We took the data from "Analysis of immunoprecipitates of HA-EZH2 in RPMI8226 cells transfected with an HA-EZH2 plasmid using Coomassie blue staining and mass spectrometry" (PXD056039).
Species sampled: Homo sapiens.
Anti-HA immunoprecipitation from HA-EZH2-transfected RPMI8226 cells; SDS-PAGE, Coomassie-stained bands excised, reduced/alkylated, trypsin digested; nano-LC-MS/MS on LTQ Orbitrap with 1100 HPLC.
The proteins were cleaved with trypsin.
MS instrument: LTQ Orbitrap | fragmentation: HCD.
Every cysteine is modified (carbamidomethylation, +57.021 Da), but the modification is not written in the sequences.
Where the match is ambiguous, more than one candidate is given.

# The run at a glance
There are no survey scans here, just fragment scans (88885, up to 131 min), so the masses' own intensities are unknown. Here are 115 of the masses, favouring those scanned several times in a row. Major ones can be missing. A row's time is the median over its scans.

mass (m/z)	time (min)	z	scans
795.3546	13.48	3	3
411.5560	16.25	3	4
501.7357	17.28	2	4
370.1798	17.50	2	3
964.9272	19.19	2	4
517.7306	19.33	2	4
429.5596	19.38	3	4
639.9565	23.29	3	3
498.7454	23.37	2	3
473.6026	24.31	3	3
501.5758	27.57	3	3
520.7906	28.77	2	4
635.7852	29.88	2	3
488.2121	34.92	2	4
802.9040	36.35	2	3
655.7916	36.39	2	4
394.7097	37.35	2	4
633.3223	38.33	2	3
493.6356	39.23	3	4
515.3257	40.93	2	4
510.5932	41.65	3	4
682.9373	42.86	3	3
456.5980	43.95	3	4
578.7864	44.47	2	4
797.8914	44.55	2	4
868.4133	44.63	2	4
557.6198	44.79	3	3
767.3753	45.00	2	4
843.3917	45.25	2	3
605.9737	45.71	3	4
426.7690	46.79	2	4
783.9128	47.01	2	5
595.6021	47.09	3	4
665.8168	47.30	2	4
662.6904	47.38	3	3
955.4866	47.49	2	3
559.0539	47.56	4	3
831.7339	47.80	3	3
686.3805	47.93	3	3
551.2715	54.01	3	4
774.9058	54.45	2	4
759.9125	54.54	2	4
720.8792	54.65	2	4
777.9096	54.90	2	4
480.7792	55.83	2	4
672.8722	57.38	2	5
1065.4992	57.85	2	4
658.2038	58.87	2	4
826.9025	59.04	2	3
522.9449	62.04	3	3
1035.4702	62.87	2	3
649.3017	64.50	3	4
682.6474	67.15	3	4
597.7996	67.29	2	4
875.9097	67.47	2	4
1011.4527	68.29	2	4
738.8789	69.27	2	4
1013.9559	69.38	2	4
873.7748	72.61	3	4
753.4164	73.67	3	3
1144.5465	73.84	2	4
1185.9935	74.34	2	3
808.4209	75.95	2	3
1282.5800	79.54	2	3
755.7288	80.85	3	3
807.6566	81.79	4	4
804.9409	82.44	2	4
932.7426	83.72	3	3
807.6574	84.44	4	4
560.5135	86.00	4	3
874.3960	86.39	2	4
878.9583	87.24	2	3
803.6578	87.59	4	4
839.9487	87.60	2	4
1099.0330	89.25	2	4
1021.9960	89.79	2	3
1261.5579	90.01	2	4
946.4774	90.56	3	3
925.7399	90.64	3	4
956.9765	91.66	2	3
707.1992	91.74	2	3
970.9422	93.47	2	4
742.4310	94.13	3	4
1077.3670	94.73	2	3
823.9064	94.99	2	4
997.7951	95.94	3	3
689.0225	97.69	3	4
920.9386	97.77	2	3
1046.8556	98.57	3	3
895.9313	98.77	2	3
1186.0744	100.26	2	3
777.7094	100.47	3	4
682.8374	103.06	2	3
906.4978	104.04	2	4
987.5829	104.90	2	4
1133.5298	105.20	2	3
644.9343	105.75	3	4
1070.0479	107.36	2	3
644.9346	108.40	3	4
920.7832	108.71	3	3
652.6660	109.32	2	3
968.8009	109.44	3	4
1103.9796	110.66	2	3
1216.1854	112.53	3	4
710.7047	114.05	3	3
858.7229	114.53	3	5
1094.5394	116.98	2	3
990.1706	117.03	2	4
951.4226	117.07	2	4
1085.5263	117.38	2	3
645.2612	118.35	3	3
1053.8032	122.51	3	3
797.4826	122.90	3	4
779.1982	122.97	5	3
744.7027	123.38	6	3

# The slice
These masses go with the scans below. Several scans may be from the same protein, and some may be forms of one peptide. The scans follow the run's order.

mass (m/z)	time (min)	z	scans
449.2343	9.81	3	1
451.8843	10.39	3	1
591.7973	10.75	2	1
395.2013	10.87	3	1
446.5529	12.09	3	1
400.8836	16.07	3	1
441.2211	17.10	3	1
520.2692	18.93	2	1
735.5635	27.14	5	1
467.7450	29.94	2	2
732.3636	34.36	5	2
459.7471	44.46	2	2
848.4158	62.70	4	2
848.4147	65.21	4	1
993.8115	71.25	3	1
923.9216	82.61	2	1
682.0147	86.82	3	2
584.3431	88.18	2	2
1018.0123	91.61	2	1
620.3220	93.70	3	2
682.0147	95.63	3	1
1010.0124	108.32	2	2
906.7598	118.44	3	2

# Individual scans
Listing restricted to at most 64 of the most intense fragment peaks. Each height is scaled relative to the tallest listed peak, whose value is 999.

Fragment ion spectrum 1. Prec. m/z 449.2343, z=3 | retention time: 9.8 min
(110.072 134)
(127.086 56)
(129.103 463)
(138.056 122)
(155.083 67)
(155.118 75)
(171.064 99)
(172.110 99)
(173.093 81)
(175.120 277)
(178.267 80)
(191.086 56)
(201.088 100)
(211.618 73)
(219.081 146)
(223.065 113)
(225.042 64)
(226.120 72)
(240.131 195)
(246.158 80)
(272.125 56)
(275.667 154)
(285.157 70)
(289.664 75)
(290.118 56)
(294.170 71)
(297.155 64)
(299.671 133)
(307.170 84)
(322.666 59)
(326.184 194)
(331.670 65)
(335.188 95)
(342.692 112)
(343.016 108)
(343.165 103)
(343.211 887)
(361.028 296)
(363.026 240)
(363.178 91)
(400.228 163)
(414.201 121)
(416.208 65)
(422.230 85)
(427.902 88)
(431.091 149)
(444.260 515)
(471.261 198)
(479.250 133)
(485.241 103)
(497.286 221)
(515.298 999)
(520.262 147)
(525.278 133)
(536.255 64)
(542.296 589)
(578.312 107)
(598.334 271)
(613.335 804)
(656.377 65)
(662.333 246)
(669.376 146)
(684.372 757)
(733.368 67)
Ions assigned: 175.120 (y1 +R) | 246.158 (y2 +A) | 343.211 (y3 +P) | 172.110 (y3(2+)) | 444.260 (y4 +T) | 515.298 (y5 +A) | 662.333 (y6 +M(ox)) | 331.670 (y6(2+)) | 733.368 (y7 +A) | 471.261 (b5) | 542.296 (b6 +A) | 613.335 (b7 +A) | 307.170 (b7(2+)) | 684.372 (b8 +A) | 342.692 (b8(2+)) | 416.208 (b9(2+) +M(ox)) | 326.184 (y3-NH3) | 497.286 (y5-H2O) | 598.334 (y6-CH4SO) | 299.671 (y6-CH4SO(2+)) | 322.666 (y6-H2O(2+)) | 669.376 (y7-CH4SO) | 656.377 (a8) | 427.902 (p-CH4SO(3+)) | 155.083 (int. AT-H2O) | 173.093 (int. AT) | 191.086 (int. AM(ox)-CO) | 201.088 (int. AE) | 219.081 (int. AM(ox)) | 272.125 (int. AEA) | 285.157 (int. AAAA) | 290.118 (int. AAM(ox)) | 343.165 (int. AEAA)
Candidates, best first:
1) KAEAAAAAM(ox)ATPAR	almost certain

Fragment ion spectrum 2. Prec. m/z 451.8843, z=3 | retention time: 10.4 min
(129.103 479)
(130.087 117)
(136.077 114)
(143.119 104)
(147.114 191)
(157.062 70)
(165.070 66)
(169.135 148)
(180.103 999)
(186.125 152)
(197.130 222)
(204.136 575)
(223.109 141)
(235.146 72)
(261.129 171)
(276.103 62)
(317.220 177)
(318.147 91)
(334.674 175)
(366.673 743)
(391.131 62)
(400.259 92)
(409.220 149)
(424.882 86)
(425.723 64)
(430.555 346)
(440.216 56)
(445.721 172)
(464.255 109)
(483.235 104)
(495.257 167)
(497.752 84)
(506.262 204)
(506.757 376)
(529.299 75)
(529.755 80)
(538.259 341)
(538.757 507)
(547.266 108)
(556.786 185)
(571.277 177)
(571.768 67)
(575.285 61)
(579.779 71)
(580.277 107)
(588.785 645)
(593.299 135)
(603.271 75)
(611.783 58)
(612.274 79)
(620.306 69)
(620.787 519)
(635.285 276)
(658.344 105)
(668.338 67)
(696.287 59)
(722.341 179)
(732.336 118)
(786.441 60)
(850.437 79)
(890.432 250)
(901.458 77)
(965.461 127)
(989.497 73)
Ions assigned: 147.114 (y1 +K) | 204.136 (y2 +G) | 317.220 (y3 +I) | 464.255 (y4 +M(ox)) | 593.299 (y5 +E) | 722.341 (y6 +E) | 850.437 (y7 +K) | 425.723 (y7(2+)) | 965.461 (y8 +D) | 483.235 (y8(2+)) | 547.266 (y9(2+) +Q) | 620.787 (y10(2+) +M(ox)) | 261.129 (b2 +LM(ox)) | 129.103 (y1-H2O) | 130.087 (y1-NH3) | 186.125 (y2-H2O) | 400.259 (y4-CH4SO) | 529.299 (y5-CH4SO) | 575.285 (y5-H2O) | 658.344 (y6-CH4SO) | 786.441 (y7-CH4SO) | 538.259 (y9-H2O(2+)) | 538.757 (y9-NH3(2+)) | 588.785 (y10-CH4SO(2+)) | 611.783 (y10-H2O(2+)) | 612.274 (y10-NH3(2+)) | 197.130 (b2-CH4SO) | 440.216 (b4-CH4SO) | 430.555 (p-CH4SO(3+)) | 318.147 (int. M(ox)IG) | 391.131 (int. M(ox)QD)
Candidates, best first:
1) LM(ox)QDKEEM(ox)IGK	almost certain

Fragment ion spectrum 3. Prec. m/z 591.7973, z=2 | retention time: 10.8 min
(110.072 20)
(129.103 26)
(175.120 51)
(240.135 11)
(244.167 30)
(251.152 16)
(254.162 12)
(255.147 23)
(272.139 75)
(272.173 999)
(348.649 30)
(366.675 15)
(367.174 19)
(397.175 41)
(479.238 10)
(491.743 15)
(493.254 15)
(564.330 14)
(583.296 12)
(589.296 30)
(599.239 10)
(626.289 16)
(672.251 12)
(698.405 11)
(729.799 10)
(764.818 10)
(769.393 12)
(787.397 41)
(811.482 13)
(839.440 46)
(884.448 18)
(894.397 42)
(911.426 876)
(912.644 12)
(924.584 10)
Ions assigned: 175.120 (y1 +R) | 272.173 (y2 +P) | 272.139 (b2 +RD) | 626.289 (b6) | 911.426 (b9 +AVD) | 254.162 (y2-H2O) | 255.147 (y2-NH3) | 479.238 (b5-H2O) | 894.397 (b9-NH3)
Candidates, best first:
1) RDPAGEAVDPR	highly likely

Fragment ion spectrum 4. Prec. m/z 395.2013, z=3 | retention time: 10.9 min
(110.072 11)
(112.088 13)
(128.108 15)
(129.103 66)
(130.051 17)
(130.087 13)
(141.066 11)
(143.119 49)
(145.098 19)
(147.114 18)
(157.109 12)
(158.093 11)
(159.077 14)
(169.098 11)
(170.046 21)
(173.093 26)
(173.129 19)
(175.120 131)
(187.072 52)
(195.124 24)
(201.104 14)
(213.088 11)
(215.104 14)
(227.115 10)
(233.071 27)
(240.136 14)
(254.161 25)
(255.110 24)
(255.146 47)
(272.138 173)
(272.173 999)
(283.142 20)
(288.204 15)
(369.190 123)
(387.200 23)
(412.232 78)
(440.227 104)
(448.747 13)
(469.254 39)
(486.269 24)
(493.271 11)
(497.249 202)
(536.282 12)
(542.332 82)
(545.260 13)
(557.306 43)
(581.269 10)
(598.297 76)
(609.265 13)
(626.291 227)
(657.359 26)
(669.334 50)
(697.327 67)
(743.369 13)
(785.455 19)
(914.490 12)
Ions assigned: 175.120 (y1 +R) | 272.173 (y2 +P) | 387.200 (y3 +D) | 486.269 (y4 +V) | 557.306 (y5 +A) | 743.369 (y7 +GE) | 272.138 (b2 +RD) | 369.190 (b3 +P) | 440.227 (b4 +A) | 497.249 (b5 +G) | 626.291 (b6 +E) | 697.327 (b7 +A) | 157.109 (y1-H2O) | 158.093 (y1-NH3) | 254.161 (y2-H2O) | 255.146 (y2-NH3) | 255.110 (b2-NH3) | 609.265 (b6-NH3) | 412.232 (a4) | 469.254 (a5) | 598.297 (a6) | 669.334 (a7) | 159.077 (int. GE-CO) | 169.098 (int. PA) | 187.072 (int. GE) | 213.088 (int. DP) | 215.104 (int. VD) | 112.088 (Imm-R-NH3)
Candidates, best first:
1) RDPAGEAVDPR at M+1	almost certain

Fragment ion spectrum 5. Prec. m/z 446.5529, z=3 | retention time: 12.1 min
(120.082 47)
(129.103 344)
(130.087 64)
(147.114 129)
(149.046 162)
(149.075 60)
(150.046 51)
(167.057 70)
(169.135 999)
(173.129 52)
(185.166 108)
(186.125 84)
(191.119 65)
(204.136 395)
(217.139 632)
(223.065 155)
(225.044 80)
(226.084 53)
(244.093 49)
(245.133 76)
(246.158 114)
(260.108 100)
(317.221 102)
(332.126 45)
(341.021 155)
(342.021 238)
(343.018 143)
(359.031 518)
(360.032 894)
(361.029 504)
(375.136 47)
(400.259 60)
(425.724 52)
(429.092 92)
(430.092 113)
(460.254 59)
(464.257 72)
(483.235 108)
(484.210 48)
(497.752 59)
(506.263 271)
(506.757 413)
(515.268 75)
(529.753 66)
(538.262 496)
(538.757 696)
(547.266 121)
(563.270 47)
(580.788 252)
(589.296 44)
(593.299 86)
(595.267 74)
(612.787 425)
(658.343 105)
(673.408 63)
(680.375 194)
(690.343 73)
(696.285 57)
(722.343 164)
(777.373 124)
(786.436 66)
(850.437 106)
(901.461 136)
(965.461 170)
Relative to scan 2, the neutral mass is about 15.99 Da lighter. Recurring here: scan 2's y4, y5, y6, y7, y7(2+), y8, y8(2+) and y9(2+). Shifted by that mass, divided by the ion's charge: that scan's b2 to 245.133, y10(2+) to 612.787.
Ions assigned: 147.114 (y1 +K) | 204.136 (y2 +G) | 317.221 (y3 +I) | 464.257 (y4 +M(ox)) | 593.299 (y5 +E) | 722.343 (y6 +E) | 850.437 (y7 +K) | 425.724 (y7(2+)) | 965.461 (y8 +D) | 483.235 (y8(2+)) | 547.266 (y9(2+) +Q) | 612.787 (y10(2+) +M) | 245.133 (b2 +LM) | 129.103 (y1-H2O) | 130.087 (y1-NH3) | 186.125 (y2-H2O) | 400.259 (y4-CH4SO) | 658.343 (y6-CH4SO) | 786.436 (y7-CH4SO) | 515.268 (y9-CH4SO(2+)) | 538.262 (y9-H2O(2+)) | 538.757 (y9-NH3(2+)) | 580.788 (y10-CH4SO(2+)) | 217.139 (a2) | 375.136 (int. MQD)
Candidates, best first:
1) LMQDKEEM(ox)IGK	almost certain

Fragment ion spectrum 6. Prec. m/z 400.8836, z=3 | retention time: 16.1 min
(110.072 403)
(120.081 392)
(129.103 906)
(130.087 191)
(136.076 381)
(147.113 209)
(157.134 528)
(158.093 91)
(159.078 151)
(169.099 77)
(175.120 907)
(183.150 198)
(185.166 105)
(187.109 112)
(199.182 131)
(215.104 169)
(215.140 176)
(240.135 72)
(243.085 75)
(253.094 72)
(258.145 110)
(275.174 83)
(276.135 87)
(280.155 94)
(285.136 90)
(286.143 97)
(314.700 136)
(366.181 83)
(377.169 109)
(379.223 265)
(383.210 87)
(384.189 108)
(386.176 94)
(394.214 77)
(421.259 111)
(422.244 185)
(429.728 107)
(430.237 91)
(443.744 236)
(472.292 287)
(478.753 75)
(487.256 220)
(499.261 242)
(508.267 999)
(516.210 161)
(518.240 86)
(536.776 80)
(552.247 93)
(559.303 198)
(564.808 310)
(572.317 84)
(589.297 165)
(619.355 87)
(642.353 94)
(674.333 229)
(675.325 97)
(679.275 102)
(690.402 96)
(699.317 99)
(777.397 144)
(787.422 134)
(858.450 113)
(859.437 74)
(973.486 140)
Ions assigned: 147.113 (y1 +K) | 275.174 (y2 +Q) | 422.244 (y3 +F) | 559.303 (y4 +H) | 280.155 (y4(2+)) | 674.333 (y5 +D) | 787.422 (y6 +L) | 394.214 (y6(2+)) | 858.450 (y7 +A) | 429.728 (y7(2+)) | 973.486 (y8 +D) | 536.776 (y9(2+) +V) | 642.353 (b6) | 129.103 (y1-H2O) | 130.087 (y1-NH3) | 258.145 (y2-NH3) | 286.143 (int. VDA) | 366.181 (int. LDH) | 110.072 (Imm-H) | 120.081 (Imm-F)
Candidates, best first:
1) KVDALDHFQK	almost certain

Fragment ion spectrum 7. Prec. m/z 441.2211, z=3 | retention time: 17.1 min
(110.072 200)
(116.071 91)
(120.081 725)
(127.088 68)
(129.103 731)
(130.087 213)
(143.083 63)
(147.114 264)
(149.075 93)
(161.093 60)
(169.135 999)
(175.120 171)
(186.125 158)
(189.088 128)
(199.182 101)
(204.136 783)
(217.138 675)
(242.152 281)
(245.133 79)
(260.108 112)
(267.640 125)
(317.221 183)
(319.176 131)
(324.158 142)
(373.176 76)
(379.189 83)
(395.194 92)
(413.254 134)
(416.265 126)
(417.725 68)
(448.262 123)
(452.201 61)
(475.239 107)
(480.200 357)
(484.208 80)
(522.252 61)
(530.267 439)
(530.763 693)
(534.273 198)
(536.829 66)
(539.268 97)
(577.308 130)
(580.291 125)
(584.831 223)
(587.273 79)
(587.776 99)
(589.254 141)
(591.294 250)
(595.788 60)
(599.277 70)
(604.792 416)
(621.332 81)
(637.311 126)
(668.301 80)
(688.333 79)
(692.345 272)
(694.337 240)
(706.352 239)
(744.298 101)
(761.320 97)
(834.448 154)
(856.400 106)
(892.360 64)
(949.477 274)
Compared with scan 5, this peptide measures about 16.00 Da lighter. Recurring here: scan 5's b2, y1, y2 and y3. Shifted by that mass, divided by the ion's charge: that scan's y4 to 448.262, y5 to 577.308, y6 to 706.352, y7 to 834.448, y7(2+) to 417.725.
Ions assigned: 147.114 (y1 +K) | 204.136 (y2 +G) | 317.221 (y3 +I) | 448.262 (y4 +M) | 577.308 (y5 +E) | 706.352 (y6 +E) | 834.448 (y7 +K) | 417.725 (y7(2+)) | 949.477 (y8 +D) | 475.239 (y8(2+)) | 539.268 (y9(2+) +Q) | 604.792 (y10(2+) +M) | 245.133 (b2 +LM) | 373.176 (b6(2+)) | 129.103 (y1-H2O) | 130.087 (y1-NH3) | 186.125 (y2-H2O) | 688.333 (y6-H2O) | 530.267 (y9-H2O(2+)) | 530.763 (y9-NH3(2+)) | 595.788 (y10-H2O(2+)) | 856.400 (b7-H2O) | 217.138 (a2) | 260.108 (int. MQ)
Candidates, best first:
1) LMQDKEEMIGK	almost certain
Another precursor seems to contribute: HGGGGGGFGGGGFGSR/3 at m/z 440.87, with 175.120 (y1) | 319.176 (y3) | 480.200 (b7) | 580.291 (y6) | 637.311 (y7) | 694.337 (y8)

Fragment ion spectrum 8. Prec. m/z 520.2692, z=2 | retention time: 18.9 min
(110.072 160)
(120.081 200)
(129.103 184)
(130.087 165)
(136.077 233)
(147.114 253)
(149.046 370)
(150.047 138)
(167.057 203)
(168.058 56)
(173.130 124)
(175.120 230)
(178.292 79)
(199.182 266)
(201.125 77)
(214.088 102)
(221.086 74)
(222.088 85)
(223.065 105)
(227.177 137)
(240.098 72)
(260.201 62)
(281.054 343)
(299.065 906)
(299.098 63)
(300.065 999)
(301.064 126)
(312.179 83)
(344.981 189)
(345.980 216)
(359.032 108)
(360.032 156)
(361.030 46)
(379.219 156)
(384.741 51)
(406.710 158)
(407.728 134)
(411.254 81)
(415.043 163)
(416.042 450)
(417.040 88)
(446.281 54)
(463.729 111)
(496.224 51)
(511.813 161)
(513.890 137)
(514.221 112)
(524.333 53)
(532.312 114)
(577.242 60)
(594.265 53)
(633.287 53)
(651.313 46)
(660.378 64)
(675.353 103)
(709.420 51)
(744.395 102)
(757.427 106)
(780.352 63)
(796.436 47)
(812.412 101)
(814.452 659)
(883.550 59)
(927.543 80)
Ions assigned: 147.114 (y1 +K) | 260.201 (y2 +I) | 446.281 (y3 +W) | 675.353 (y5 +ND) | 812.412 (y6 +H) | 406.710 (y6(2+)) | 463.729 (y7(2+) +N) | 594.265 (b5) | 780.352 (b6 +W) | 129.103 (y1-H2O) | 130.087 (y1-NH3) | 577.242 (b5-NH3) | 110.072 (Imm-H)
Candidates, best first:
1) LNHNDWIK	highly likely

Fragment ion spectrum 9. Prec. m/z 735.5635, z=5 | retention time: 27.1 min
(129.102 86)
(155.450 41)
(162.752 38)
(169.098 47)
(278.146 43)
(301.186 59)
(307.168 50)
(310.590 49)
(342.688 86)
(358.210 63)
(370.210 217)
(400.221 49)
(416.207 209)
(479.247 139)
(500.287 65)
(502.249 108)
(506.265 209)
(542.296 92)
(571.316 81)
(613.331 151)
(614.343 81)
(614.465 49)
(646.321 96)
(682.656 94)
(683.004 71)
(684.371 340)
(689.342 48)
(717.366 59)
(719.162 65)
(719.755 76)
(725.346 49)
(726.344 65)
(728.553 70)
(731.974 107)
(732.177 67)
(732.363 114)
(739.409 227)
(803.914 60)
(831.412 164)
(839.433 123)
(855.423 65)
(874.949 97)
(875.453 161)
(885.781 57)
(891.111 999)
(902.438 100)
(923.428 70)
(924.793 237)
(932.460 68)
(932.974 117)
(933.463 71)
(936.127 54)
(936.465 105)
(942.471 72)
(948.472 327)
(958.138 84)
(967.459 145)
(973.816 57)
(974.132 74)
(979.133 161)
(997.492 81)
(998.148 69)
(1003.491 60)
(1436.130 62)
Relative to scan 1, this peptide measures about 2328.10 Da heavier. Shared peaks include scan 1's b6, b7, b7(2+), b8, b8(2+) and b9(2+).
Ions assigned: 301.186 (y3 +PGK) | 358.210 (y4 +G) | 500.287 (y6 +AA) | 571.316 (y7 +A) | 739.409 (y9 +PA) | 370.210 (y9(2+)) | 803.914 (y16(2+)) | 839.433 (y17(2+) +A) | 874.949 (y18(2+) +A) | 932.460 (y19(2+) +D) | 891.111 (y27(3+)) | 924.793 (y28(3+) +T) | 948.472 (y29(3+) +A) | 997.492 (y30(3+) +M(ox)) | 400.221 (b4) | 542.296 (b6 +AA) | 613.331 (b7 +A) | 307.168 (b7(2+)) | 684.371 (b8 +A) | 342.688 (b8(2+)) | 831.412 (b9 +M(ox)) | 416.207 (b9(2+)) | 902.438 (b10 +A) | 1003.491 (b11 +T) | 502.249 (b11(2+)) | 936.127 (b28(3+)) | 979.133 (b29(3+) +E) | 129.102 (y1-H2O) | 731.974 (p-H2O(5+)) | 169.098 (int. PA) | 732.177 (p-H2O(5+)+i) | 875.453 (y18(2+)+i) | 936.465 (b28(3+)+i)
Candidates, best first:
1) KAEAAAAAM(ox)ATPARPGEAEDAAERPLQDEPAAAAGPGK	highly likely

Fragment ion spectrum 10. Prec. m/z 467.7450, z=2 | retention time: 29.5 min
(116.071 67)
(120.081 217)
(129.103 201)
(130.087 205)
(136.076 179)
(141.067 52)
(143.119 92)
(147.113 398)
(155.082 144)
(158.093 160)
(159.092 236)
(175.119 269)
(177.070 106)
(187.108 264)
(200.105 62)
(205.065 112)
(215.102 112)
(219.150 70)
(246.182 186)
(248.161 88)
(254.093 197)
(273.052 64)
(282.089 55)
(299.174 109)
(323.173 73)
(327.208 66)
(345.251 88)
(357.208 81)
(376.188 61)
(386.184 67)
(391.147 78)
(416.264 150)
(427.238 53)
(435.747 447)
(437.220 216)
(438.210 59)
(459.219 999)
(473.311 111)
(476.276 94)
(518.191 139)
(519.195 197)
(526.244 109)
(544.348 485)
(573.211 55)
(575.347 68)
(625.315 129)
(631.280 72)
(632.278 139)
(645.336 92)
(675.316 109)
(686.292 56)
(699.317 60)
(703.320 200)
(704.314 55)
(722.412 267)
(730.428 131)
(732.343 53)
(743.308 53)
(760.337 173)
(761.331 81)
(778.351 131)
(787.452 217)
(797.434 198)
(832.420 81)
Ions assigned: 147.113 (y1 +K) | 246.182 (y2 +V) | 345.251 (y3 +V) | 473.311 (y4 +Q) | 544.348 (y5 +A) | 730.428 (y6 +W) | 787.452 (y7 +G) | 205.065 (b2 +M(ox)G) | 391.147 (b3 +W) | 129.103 (y1-H2O) | 130.087 (y1-NH3) | 357.208 (y6-NH3(2+)) | 141.067 (b2-CH4SO) | 526.244 (b5-CH4SO) | 573.211 (b5-NH3) | 625.315 (b6-CH4SO) | 177.070 (a2) | 435.747 (p-CH4SO(2+)) | 299.174 (int. AQV) | 386.184 (int. WAQ) | 159.092 (Imm-W)
Candidates, best first:
1) M(ox)GWAQVVK	almost certain

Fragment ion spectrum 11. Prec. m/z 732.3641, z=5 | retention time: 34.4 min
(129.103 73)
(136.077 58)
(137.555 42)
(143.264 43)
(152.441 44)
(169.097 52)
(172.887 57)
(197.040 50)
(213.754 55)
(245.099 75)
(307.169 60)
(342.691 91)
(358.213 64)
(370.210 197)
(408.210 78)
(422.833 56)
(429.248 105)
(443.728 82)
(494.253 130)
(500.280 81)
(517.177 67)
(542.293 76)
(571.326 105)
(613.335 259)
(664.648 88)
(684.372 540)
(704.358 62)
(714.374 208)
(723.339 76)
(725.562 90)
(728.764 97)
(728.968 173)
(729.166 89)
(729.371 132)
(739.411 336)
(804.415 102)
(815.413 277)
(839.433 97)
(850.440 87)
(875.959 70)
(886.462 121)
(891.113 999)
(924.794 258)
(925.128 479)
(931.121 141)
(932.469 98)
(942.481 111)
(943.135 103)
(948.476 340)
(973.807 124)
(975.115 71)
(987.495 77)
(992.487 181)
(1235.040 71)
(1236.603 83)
Relative to scan 9, the neutral mass is about 16.00 Da lighter. The peaks in common include that scan's y7, y9, y9(2+), y17(2+), y19(2+), y27(3+), y28(3+) and y29(3+). Shifted by that mass, divided by the ion's charge: scan 9's b9 to 815.413, b9(2+) to 408.210, b11 to 987.495, b11(2+) to 494.253, b29(3+) to 973.807.
Ions assigned: 358.213 (y4) | 429.248 (y5 +A) | 500.280 (y6 +A) | 571.326 (y7 +A) | 739.411 (y9 +PA) | 370.210 (y9(2+)) | 839.433 (y17(2+)) | 932.469 (y19(2+) +DA) | 891.113 (y27(3+)) | 924.794 (y28(3+) +T) | 948.476 (y29(3+) +A) | 542.293 (b6) | 613.335 (b7 +A) | 307.169 (b7(2+)) | 684.372 (b8 +A) | 342.691 (b8(2+)) | 815.413 (b9 +M) | 408.210 (b9(2+)) | 443.728 (b10(2+) +A) | 987.495 (b11 +T) | 494.253 (b11(2+)) | 973.807 (b29(3+)) | 129.103 (y1-H2O) | 850.440 (y10-H2O) | 728.764 (p-H2O(5+)) | 728.968 (p-NH3(5+)) | 169.097 (int. PA) | 729.166 (p-NH3(5+)+i) | 729.371 (p-NH3(5+)+2i) | 925.128 (y28(3+)+i)
Candidates, best first:
1) KAEAAAAAMATPARPGEAEDAAERPLQDEPAAAAGPGK	highly likely

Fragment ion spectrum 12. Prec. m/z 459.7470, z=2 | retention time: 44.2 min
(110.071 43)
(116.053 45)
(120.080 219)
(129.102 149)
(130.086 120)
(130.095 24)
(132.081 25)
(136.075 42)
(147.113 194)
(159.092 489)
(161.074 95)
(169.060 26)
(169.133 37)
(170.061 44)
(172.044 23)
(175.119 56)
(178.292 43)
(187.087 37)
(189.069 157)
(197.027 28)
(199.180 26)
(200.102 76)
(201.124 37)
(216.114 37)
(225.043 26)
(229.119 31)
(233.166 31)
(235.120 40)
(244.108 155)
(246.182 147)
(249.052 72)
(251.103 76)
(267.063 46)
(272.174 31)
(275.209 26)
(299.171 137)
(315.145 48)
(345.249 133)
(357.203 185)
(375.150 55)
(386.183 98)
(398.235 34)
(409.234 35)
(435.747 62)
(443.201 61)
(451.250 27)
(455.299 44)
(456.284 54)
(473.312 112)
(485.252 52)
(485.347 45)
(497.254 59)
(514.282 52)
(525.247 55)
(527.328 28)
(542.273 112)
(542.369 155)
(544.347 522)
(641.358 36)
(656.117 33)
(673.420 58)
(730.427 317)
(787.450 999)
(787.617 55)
Against scan 10, the neutral mass is about 16.00 Da lighter. The peaks in common include that scan's y1, y2, y3, y4, y5, y6 and y7. Moved by the same mass: that scan's b2 to 189.069, b3 to 375.150.
Ions assigned: 147.113 (y1 +K) | 246.182 (y2 +V) | 345.249 (y3 +V) | 473.312 (y4 +Q) | 544.347 (y5 +A) | 730.427 (y6 +W) | 787.450 (y7 +G) | 189.069 (b2 +MG) | 375.150 (b3 +W) | 129.102 (y1-H2O) | 130.086 (y1-NH3) | 455.299 (y4-H2O) | 456.284 (y4-NH3) | 527.328 (y5-NH3) | 357.203 (y6-NH3(2+)) | 161.074 (a2) | 200.102 (int. AQ) | 216.114 (int. GW-CO) | 244.108 (int. GW) | 299.171 (int. AQV) | 315.145 (int. GWA) | 386.183 (int. WAQ) | 485.252 (int. WAQV) | 159.092 (Imm-W)
Candidates, best first:
1) MGWAQVVK	almost certain

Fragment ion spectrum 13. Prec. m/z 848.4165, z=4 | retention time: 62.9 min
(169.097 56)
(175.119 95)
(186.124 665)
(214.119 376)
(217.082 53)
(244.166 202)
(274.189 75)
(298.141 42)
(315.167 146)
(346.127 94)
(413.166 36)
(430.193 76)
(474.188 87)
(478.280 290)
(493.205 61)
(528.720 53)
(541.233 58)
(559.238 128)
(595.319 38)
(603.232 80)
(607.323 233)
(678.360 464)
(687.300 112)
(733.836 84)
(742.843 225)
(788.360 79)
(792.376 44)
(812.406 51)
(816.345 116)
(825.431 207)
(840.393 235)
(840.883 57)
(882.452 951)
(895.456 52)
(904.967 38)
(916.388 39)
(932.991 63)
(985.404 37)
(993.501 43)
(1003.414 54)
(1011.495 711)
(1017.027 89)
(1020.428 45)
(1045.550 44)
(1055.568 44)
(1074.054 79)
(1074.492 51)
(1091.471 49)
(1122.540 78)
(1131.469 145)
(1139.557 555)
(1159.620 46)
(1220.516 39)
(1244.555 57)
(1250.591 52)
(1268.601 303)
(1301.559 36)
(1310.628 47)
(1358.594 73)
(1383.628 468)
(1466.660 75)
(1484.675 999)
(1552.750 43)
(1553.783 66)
Ions assigned: 244.166 (y2 +PK) | 1055.568 (y10) | 1552.750 (y15) | 812.406 (y16(2+) +A) | 932.991 (y19(2+) +GLA) | 1017.027 (y21(2+) +PA) | 678.360 (y21(3+)) | 1045.550 (y22(2+) +G) | 1074.054 (y23(2+) +G) | 916.388 (b10) | 1003.414 (b11 +S) | 1131.469 (b13 +AG) | 1244.555 (b14 +L) | 1301.559 (b15 +G) | 1358.594 (b16 +G) | 1011.495 (b34(3+)) | 895.456 (y18-H2O(2+)) | 985.404 (b11-H2O) | 493.205 (b11-H2O(2+)) | 528.720 (b12-H2O(2+)) | 840.393 (b20-NH3(2+)) | 346.127 (int. EES)
Candidates, best first:
1) REEESGGGGGSAGLGGPAGLAAPDLGDFPPAGR(me)GDPK	less likely
2) REEESGGGGGSAGLGGPAGLAAPDLGDFPPAGRGD(me)PK	less likely
Localization is not certain.

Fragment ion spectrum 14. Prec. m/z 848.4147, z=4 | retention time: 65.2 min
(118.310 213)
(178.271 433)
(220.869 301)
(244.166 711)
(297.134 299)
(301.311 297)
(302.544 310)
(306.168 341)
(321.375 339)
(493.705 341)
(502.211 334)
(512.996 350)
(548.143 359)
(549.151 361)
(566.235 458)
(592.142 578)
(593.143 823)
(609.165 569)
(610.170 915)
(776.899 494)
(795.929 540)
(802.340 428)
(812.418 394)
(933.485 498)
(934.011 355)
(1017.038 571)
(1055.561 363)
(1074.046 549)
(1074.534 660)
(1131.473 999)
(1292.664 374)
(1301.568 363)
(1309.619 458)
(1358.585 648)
Ions assigned: 244.166 (y2 +PK) | 1055.561 (y10) | 776.899 (y15(2+)) | 812.418 (y16(2+) +A) | 1017.038 (y21(2+)) | 1074.046 (y23(2+) +GG) | 802.340 (b8) | 502.211 (b11(2+) +GGS) | 1131.473 (b13 +AG) | 566.235 (b13(2+)) | 1301.568 (b15 +LG) | 1358.585 (b16 +G)
Candidates, best first:
1) REEESGGGGGSAGLGGPAGLAAPDLGDFPPAGR(me)GDPK	less likely
2) REEESGGGGGSAGLGGPAGLAAPDLGDFPPAGRGD(me)PK	less likely
Localization is not certain.

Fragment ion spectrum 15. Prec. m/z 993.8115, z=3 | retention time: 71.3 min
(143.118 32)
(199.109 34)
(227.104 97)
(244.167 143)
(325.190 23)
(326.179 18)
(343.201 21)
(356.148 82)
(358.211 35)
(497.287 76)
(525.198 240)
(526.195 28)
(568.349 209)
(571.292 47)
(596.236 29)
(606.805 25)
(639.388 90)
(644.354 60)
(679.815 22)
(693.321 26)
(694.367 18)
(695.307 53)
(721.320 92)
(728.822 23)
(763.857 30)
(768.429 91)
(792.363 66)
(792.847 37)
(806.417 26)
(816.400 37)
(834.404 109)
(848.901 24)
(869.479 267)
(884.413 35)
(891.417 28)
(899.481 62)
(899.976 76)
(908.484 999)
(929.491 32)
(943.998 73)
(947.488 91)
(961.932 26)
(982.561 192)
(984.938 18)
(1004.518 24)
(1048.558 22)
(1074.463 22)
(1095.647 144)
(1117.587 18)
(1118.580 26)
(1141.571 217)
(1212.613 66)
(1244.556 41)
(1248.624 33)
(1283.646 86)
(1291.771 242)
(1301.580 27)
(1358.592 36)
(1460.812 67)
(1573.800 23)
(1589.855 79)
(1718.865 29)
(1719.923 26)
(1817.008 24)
Ions assigned: 497.287 (y5) | 644.354 (y6 +F) | 816.400 (y8 +GD) | 929.491 (y9 +L) | 1141.571 (y11 +PD) | 571.292 (y11(2+)) | 1212.613 (y12 +A) | 606.805 (y12(2+)) | 1283.646 (y13 +A) | 1074.463 (b12) | 1244.556 (b14 +GL) | 1301.580 (b15 +G) | 1358.592 (b16 +G) | 679.815 (b16(2+)) | 763.857 (b18(2+) +PA) | 792.363 (b19(2+) +G) | 848.901 (b20(2+) +L) | 884.413 (b21(2+) +A) | 1718.865 (y19-NH3)
Candidates, best first:
1) REEESGGGGGSAGLGGPAGLAAPDLGDFPPAGR	highly likely

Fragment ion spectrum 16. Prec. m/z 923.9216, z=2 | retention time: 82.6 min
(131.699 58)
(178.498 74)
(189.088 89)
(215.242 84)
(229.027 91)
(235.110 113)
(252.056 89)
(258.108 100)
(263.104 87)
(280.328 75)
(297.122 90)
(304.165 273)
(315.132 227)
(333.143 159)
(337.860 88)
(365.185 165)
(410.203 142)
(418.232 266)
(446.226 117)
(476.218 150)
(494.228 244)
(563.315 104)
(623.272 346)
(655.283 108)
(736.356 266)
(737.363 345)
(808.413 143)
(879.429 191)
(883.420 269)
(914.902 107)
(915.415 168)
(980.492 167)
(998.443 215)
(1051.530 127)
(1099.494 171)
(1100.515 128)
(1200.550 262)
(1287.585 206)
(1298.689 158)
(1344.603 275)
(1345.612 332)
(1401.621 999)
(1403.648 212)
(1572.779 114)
Ions assigned: 365.185 (y2 +W(diox)K) | 494.228 (y3 +E) | 623.272 (y4 +E) | 736.356 (y5 +L) | 883.420 (y6 +F) | 1099.494 (y8 +TD) | 1200.550 (y9 +T) | 1287.585 (y10 +S) | 1344.603 (y11 +G) | 1401.621 (y12 +G) | 189.088 (b2 +TS) | 333.143 (b4 +SG) | 446.226 (b5 +L) | 476.218 (y3-H2O) | 258.108 (b3-H2O) | 315.132 (b4-H2O) | 418.232 (a5) | 915.415 (p-NH3(2+)) | 235.110 (int. DF-CO) | 263.104 (int. DF) | 1345.612 (y11+i)
Candidates, best first:
1) TSSGLGGSTTDFLEEW(diox)K	highly likely

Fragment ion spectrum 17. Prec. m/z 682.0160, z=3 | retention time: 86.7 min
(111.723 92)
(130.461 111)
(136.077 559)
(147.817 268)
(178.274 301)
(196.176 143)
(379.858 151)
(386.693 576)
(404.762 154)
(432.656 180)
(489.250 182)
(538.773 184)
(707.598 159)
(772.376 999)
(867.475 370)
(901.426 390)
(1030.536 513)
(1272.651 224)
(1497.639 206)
Ions assigned: 489.250 (y4) | 772.376 (y6 +PW) | 386.693 (y6(2+)) | 901.426 (y7 +E) | 867.475 (b8) | 1030.536 (b9 +Y) | 1272.651 (b11 +IE) | 136.077 (Imm-Y)
Candidates, best first:
1) IFAHLGLDYIEPWERNA	highly likely

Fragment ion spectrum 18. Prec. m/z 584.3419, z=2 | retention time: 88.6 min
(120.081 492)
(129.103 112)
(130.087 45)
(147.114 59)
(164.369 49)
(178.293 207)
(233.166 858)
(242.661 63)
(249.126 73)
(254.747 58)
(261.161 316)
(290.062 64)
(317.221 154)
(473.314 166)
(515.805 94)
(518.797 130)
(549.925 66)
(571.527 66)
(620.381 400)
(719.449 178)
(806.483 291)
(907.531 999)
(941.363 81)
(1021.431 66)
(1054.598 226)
Ions assigned: 147.114 (y1 +K) | 317.221 (y3 +GL) | 473.314 (y5 +GV) | 620.381 (y6 +F) | 719.449 (y7 +V) | 806.483 (y8 +S) | 907.531 (y9 +T) | 1054.598 (y10 +F) | 261.161 (b2 +LF) | 129.103 (y1-H2O) | 130.087 (y1-NH3) | 518.797 (y10-H2O(2+)) | 233.166 (a2) | 249.126 (int. FT) | 120.081 (Imm-F)
Candidates, best first:
1) LFTSVFGVGLK	almost certain

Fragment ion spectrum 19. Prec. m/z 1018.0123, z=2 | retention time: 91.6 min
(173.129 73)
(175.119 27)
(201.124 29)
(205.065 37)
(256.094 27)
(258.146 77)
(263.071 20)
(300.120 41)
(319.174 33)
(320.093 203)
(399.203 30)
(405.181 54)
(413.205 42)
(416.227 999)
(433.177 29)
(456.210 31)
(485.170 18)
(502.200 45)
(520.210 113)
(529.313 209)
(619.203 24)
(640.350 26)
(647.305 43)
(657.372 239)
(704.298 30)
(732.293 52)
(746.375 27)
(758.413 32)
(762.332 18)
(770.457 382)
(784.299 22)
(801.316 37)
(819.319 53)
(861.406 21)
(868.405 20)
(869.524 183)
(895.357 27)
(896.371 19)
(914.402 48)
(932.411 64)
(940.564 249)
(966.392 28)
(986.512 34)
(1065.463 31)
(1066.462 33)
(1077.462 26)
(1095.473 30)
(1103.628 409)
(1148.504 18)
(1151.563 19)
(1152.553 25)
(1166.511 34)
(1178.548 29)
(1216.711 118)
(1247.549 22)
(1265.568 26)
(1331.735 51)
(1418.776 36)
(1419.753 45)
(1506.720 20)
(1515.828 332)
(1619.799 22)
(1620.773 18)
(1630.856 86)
Ions assigned: 175.119 (y1 +R) | 319.174 (y3 +GS) | 416.227 (y4 +P) | 529.313 (y5 +I) | 657.372 (y6 +Q) | 770.457 (y7 +I) | 869.524 (y8 +V) | 940.564 (y9 +A) | 1103.628 (y10 +Y) | 1216.711 (y11 +I) | 1331.735 (y12 +D) | 1418.776 (y13 +S) | 1515.828 (y14 +P) | 758.413 (y14(2+)) | 1630.856 (y15 +D) | 201.124 (b2 +SI) | 258.146 (b3 +G) | 405.181 (b4 +M(ox)) | 520.210 (b5 +D) | 704.298 (b7 +PS) | 819.319 (b8 +D) | 932.411 (b9 +I) | 1095.473 (b10 +Y) | 1166.511 (b11 +A) | 1265.568 (b12 +V) | 1506.720 (b14 +IQ) | 1619.799 (b15 +I) | 399.203 (y4-NH3) | 640.350 (y6-NH3) | 456.210 (b5-CH4SO) | 502.200 (b5-H2O) | 801.316 (b8-H2O) | 868.405 (b9-CH4SO) | 914.402 (b9-H2O) | 1077.462 (b10-H2O) | 1148.504 (b11-H2O) | 173.129 (a2) | 205.065 (int. GM(ox)) | 263.071 (int. M(ox)D) | 300.120 (int. DPS) | 320.093 (int. GM(ox)D) | 413.205 (int. PSDI) | 433.177 (int. IGM(ox)D) | 647.305 (int. PSDIYA)
Candidates, best first:
1) SIGM(ox)DPSDIYAVIQIPGSR	almost certain

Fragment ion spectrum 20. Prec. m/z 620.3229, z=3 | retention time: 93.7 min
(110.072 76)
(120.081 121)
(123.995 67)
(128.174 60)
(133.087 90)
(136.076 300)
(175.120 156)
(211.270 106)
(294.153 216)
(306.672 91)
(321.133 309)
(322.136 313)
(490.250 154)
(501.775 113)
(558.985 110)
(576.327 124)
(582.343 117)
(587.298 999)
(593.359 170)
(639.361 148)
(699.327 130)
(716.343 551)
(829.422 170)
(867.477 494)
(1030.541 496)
Compared with scan 17, this peptide measures about 185.08 Da lighter. Shared peaks include scan 17's b8 and b9. Moved by the same mass, divided by the ion's charge: scan 17's y6 to 587.298 (y4 here), y6(2+) to 294.153 (y4(2+) here), y7 to 716.343 (y5 here).
Ions assigned: 175.120 (y1 +R) | 490.250 (y3 +WE) | 587.298 (y4 +P) | 294.153 (y4(2+)) | 716.343 (y5 +E) | 829.422 (y6 +I) | 582.343 (b5) | 639.361 (b6 +G) | 867.477 (b8 +LD) | 1030.541 (b9 +Y) | 110.072 (Imm-H) | 120.081 (Imm-F) | 136.076 (Imm-Y)
Candidates, best first:
1) IFAHLGLDYIEPWER	almost certain

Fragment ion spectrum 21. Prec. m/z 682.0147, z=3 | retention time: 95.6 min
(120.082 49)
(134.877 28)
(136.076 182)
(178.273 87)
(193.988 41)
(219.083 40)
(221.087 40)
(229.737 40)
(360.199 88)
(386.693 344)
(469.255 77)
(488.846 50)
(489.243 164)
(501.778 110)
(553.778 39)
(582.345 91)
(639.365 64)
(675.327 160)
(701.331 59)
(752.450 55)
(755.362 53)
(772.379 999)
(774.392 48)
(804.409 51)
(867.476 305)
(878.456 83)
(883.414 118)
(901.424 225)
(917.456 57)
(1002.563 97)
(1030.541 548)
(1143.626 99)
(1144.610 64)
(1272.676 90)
The same precursor as scan 17, but 9 min later. The peaks in common include that scan's b8, b9, b11, y4, y6, y6(2+) and y7.
Ions assigned: 360.199 (y3 +RNA) | 489.243 (y4 +E) | 675.327 (y5 +W) | 772.379 (y6 +P) | 386.693 (y6(2+)) | 901.424 (y7 +E) | 469.255 (b4) | 582.345 (b5 +L) | 639.365 (b6 +G) | 752.450 (b7 +L) | 867.476 (b8 +D) | 1030.541 (b9 +Y) | 1143.626 (b10 +I) | 1272.676 (b11 +E) | 755.362 (y6-NH3) | 883.414 (y7-H2O) | 120.082 (Imm-F) | 136.076 (Imm-Y)
Candidates, best first:
1) IFAHLGLDYIEPWERNA	almost certain

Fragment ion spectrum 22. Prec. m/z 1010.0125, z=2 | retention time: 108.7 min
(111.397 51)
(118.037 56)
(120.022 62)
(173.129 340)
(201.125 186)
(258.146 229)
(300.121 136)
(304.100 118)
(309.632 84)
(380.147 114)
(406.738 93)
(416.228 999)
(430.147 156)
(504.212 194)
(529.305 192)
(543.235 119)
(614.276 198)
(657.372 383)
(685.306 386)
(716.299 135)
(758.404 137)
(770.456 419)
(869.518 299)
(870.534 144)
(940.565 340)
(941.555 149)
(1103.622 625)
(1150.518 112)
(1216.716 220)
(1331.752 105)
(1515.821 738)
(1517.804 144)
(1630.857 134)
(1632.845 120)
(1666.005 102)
Compared with scan 19, this peptide measures about 16.00 Da lighter. Recurring here: scan 19's y8, y9, y10, y11, y12, y14, y14(2+) and y15. Shifted by that mass: that scan's b5 to 504.212, b11 to 1150.518.
Ions assigned: 416.228 (y4) | 529.305 (y5 +I) | 657.372 (y6 +Q) | 770.456 (y7 +I) | 869.518 (y8 +V) | 940.565 (y9 +A) | 1103.622 (y10 +Y) | 1216.716 (y11 +I) | 1331.752 (y12 +D) | 1515.821 (y14 +PS) | 758.404 (y14(2+)) | 1630.857 (y15 +D) | 201.125 (b2 +SI) | 258.146 (b3 +G) | 504.212 (b5 +MD) | 1150.518 (b11) | 173.129 (a2) | 300.121 (int. DPS) | 304.100 (int. GMD)
Candidates, best first:
1) SIGMDPSDIYAVIQIPGSR	almost certain

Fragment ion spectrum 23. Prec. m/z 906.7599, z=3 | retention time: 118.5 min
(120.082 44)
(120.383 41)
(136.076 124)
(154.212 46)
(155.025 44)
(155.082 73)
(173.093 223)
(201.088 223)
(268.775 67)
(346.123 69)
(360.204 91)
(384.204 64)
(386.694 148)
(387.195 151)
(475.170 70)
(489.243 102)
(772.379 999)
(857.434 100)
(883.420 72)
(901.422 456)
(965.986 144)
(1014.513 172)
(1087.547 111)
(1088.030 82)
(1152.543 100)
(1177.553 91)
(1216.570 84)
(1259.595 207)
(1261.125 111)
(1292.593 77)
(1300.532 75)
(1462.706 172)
Relative to scan 17, this peptide measures about 674.23 Da heavier. Recurring here: that scan's y4, y6, y6(2+) and y7.
Ions assigned: 360.204 (y3 +RNA) | 489.243 (y4 +E) | 772.379 (y6 +PW) | 386.694 (y6(2+)) | 901.422 (y7 +E) | 1014.513 (y8 +I) | 1177.553 (y9 +Y) | 1292.593 (y10 +D) | 1462.706 (y12 +GL) | 965.986 (y16(2+)) | 1259.595 (y21(2+)) | 201.088 (b2 +AE) | 883.420 (y7-H2O) | 173.093 (a2) | 475.170 (int. ESEE) | 120.082 (Imm-F) | 136.076 (Imm-Y)
Candidates, best first:
1) AESEEEIFAHLGLDYIEPWERNA	highly likely

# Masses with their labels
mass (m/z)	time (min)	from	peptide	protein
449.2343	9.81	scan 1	KAEAAAAAM(ox)ATPAR	ZCCHC3
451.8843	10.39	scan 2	LM(ox)QDKEEM(ox)IGK	PAWR
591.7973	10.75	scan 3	RDPAGEAVDPR	ZCCHC3
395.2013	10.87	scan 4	RDPAGEAVDPR at M+1	ZCCHC3
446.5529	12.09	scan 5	LMQDKEEM(ox)IGK	PAWR
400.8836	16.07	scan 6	KVDALDHFQK	DNTT
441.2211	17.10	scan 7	LMQDKEEMIGK	PAWR
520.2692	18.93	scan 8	LNHNDWIK	ATP6V1C1
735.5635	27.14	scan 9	KAEAAAAAM(ox)ATPARPGEAEDAAERPLQDEPAAAAGPGK	ZCCHC3
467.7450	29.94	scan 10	M(ox)GWAQVVK	ZCCHC3
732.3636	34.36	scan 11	KAEAAAAAMATPARPGEAEDAAERPLQDEPAAAAGPGK	ZCCHC3
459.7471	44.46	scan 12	MGWAQVVK	ZCCHC3
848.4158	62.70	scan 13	REEESGGGGGSAGLGGPAGLAAPDLGDFPPAGR(me)GDPK (only a guess)	ZCCHC3, if the peptide is right
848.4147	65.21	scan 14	REEESGGGGGSAGLGGPAGLAAPDLGDFPPAGR(me)GDPK (only a guess)	ZCCHC3, if the peptide is right
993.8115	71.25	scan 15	REEESGGGGGSAGLGGPAGLAAPDLGDFPPAGR	ZCCHC3
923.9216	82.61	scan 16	TSSGLGGSTTDFLEEW(diox)K	PAWR
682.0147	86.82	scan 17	IFAHLGLDYIEPWERNA	DNTT
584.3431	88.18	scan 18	LFTSVFGVGLK	DNTT
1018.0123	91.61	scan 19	SIGM(ox)DPSDIYAVIQIPGSR	ZCCHC3
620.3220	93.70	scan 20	IFAHLGLDYIEPWER	DNTT
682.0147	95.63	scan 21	IFAHLGLDYIEPWERNA	DNTT
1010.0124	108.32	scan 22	SIGMDPSDIYAVIQIPGSR	ZCCHC3
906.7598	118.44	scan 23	AESEEEIFAHLGLDYIEPWERNA	DNTT

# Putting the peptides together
- Scans 1, 3, 4, 9, 10, 11, 12, 15, 19 and 22: 6 peptides of Zinc finger CCHC domain-containing protein 3 (ZCCHC3, Q9NUD5). These scans cover residues 38-45, 62-94, 102-112, 125-162 and 192-210 of its 403 residues. Scans 13 and 14 may belong here too.
- Scans 2, 5, 7 and 16: 2 peptides of PRKC apoptosis WT1 regulator protein (PAWR, Q96IZ0). These scans cover residues 8-24 and 292-302 of its 340 residues.
- Scans 6, 17, 18, 20, 21 and 23: 5 peptides of DNA nucleotidylexotransferase (DNTT, P04053). These scans cover residues 251-261, 393-402 and 487-509 of its 509 residues.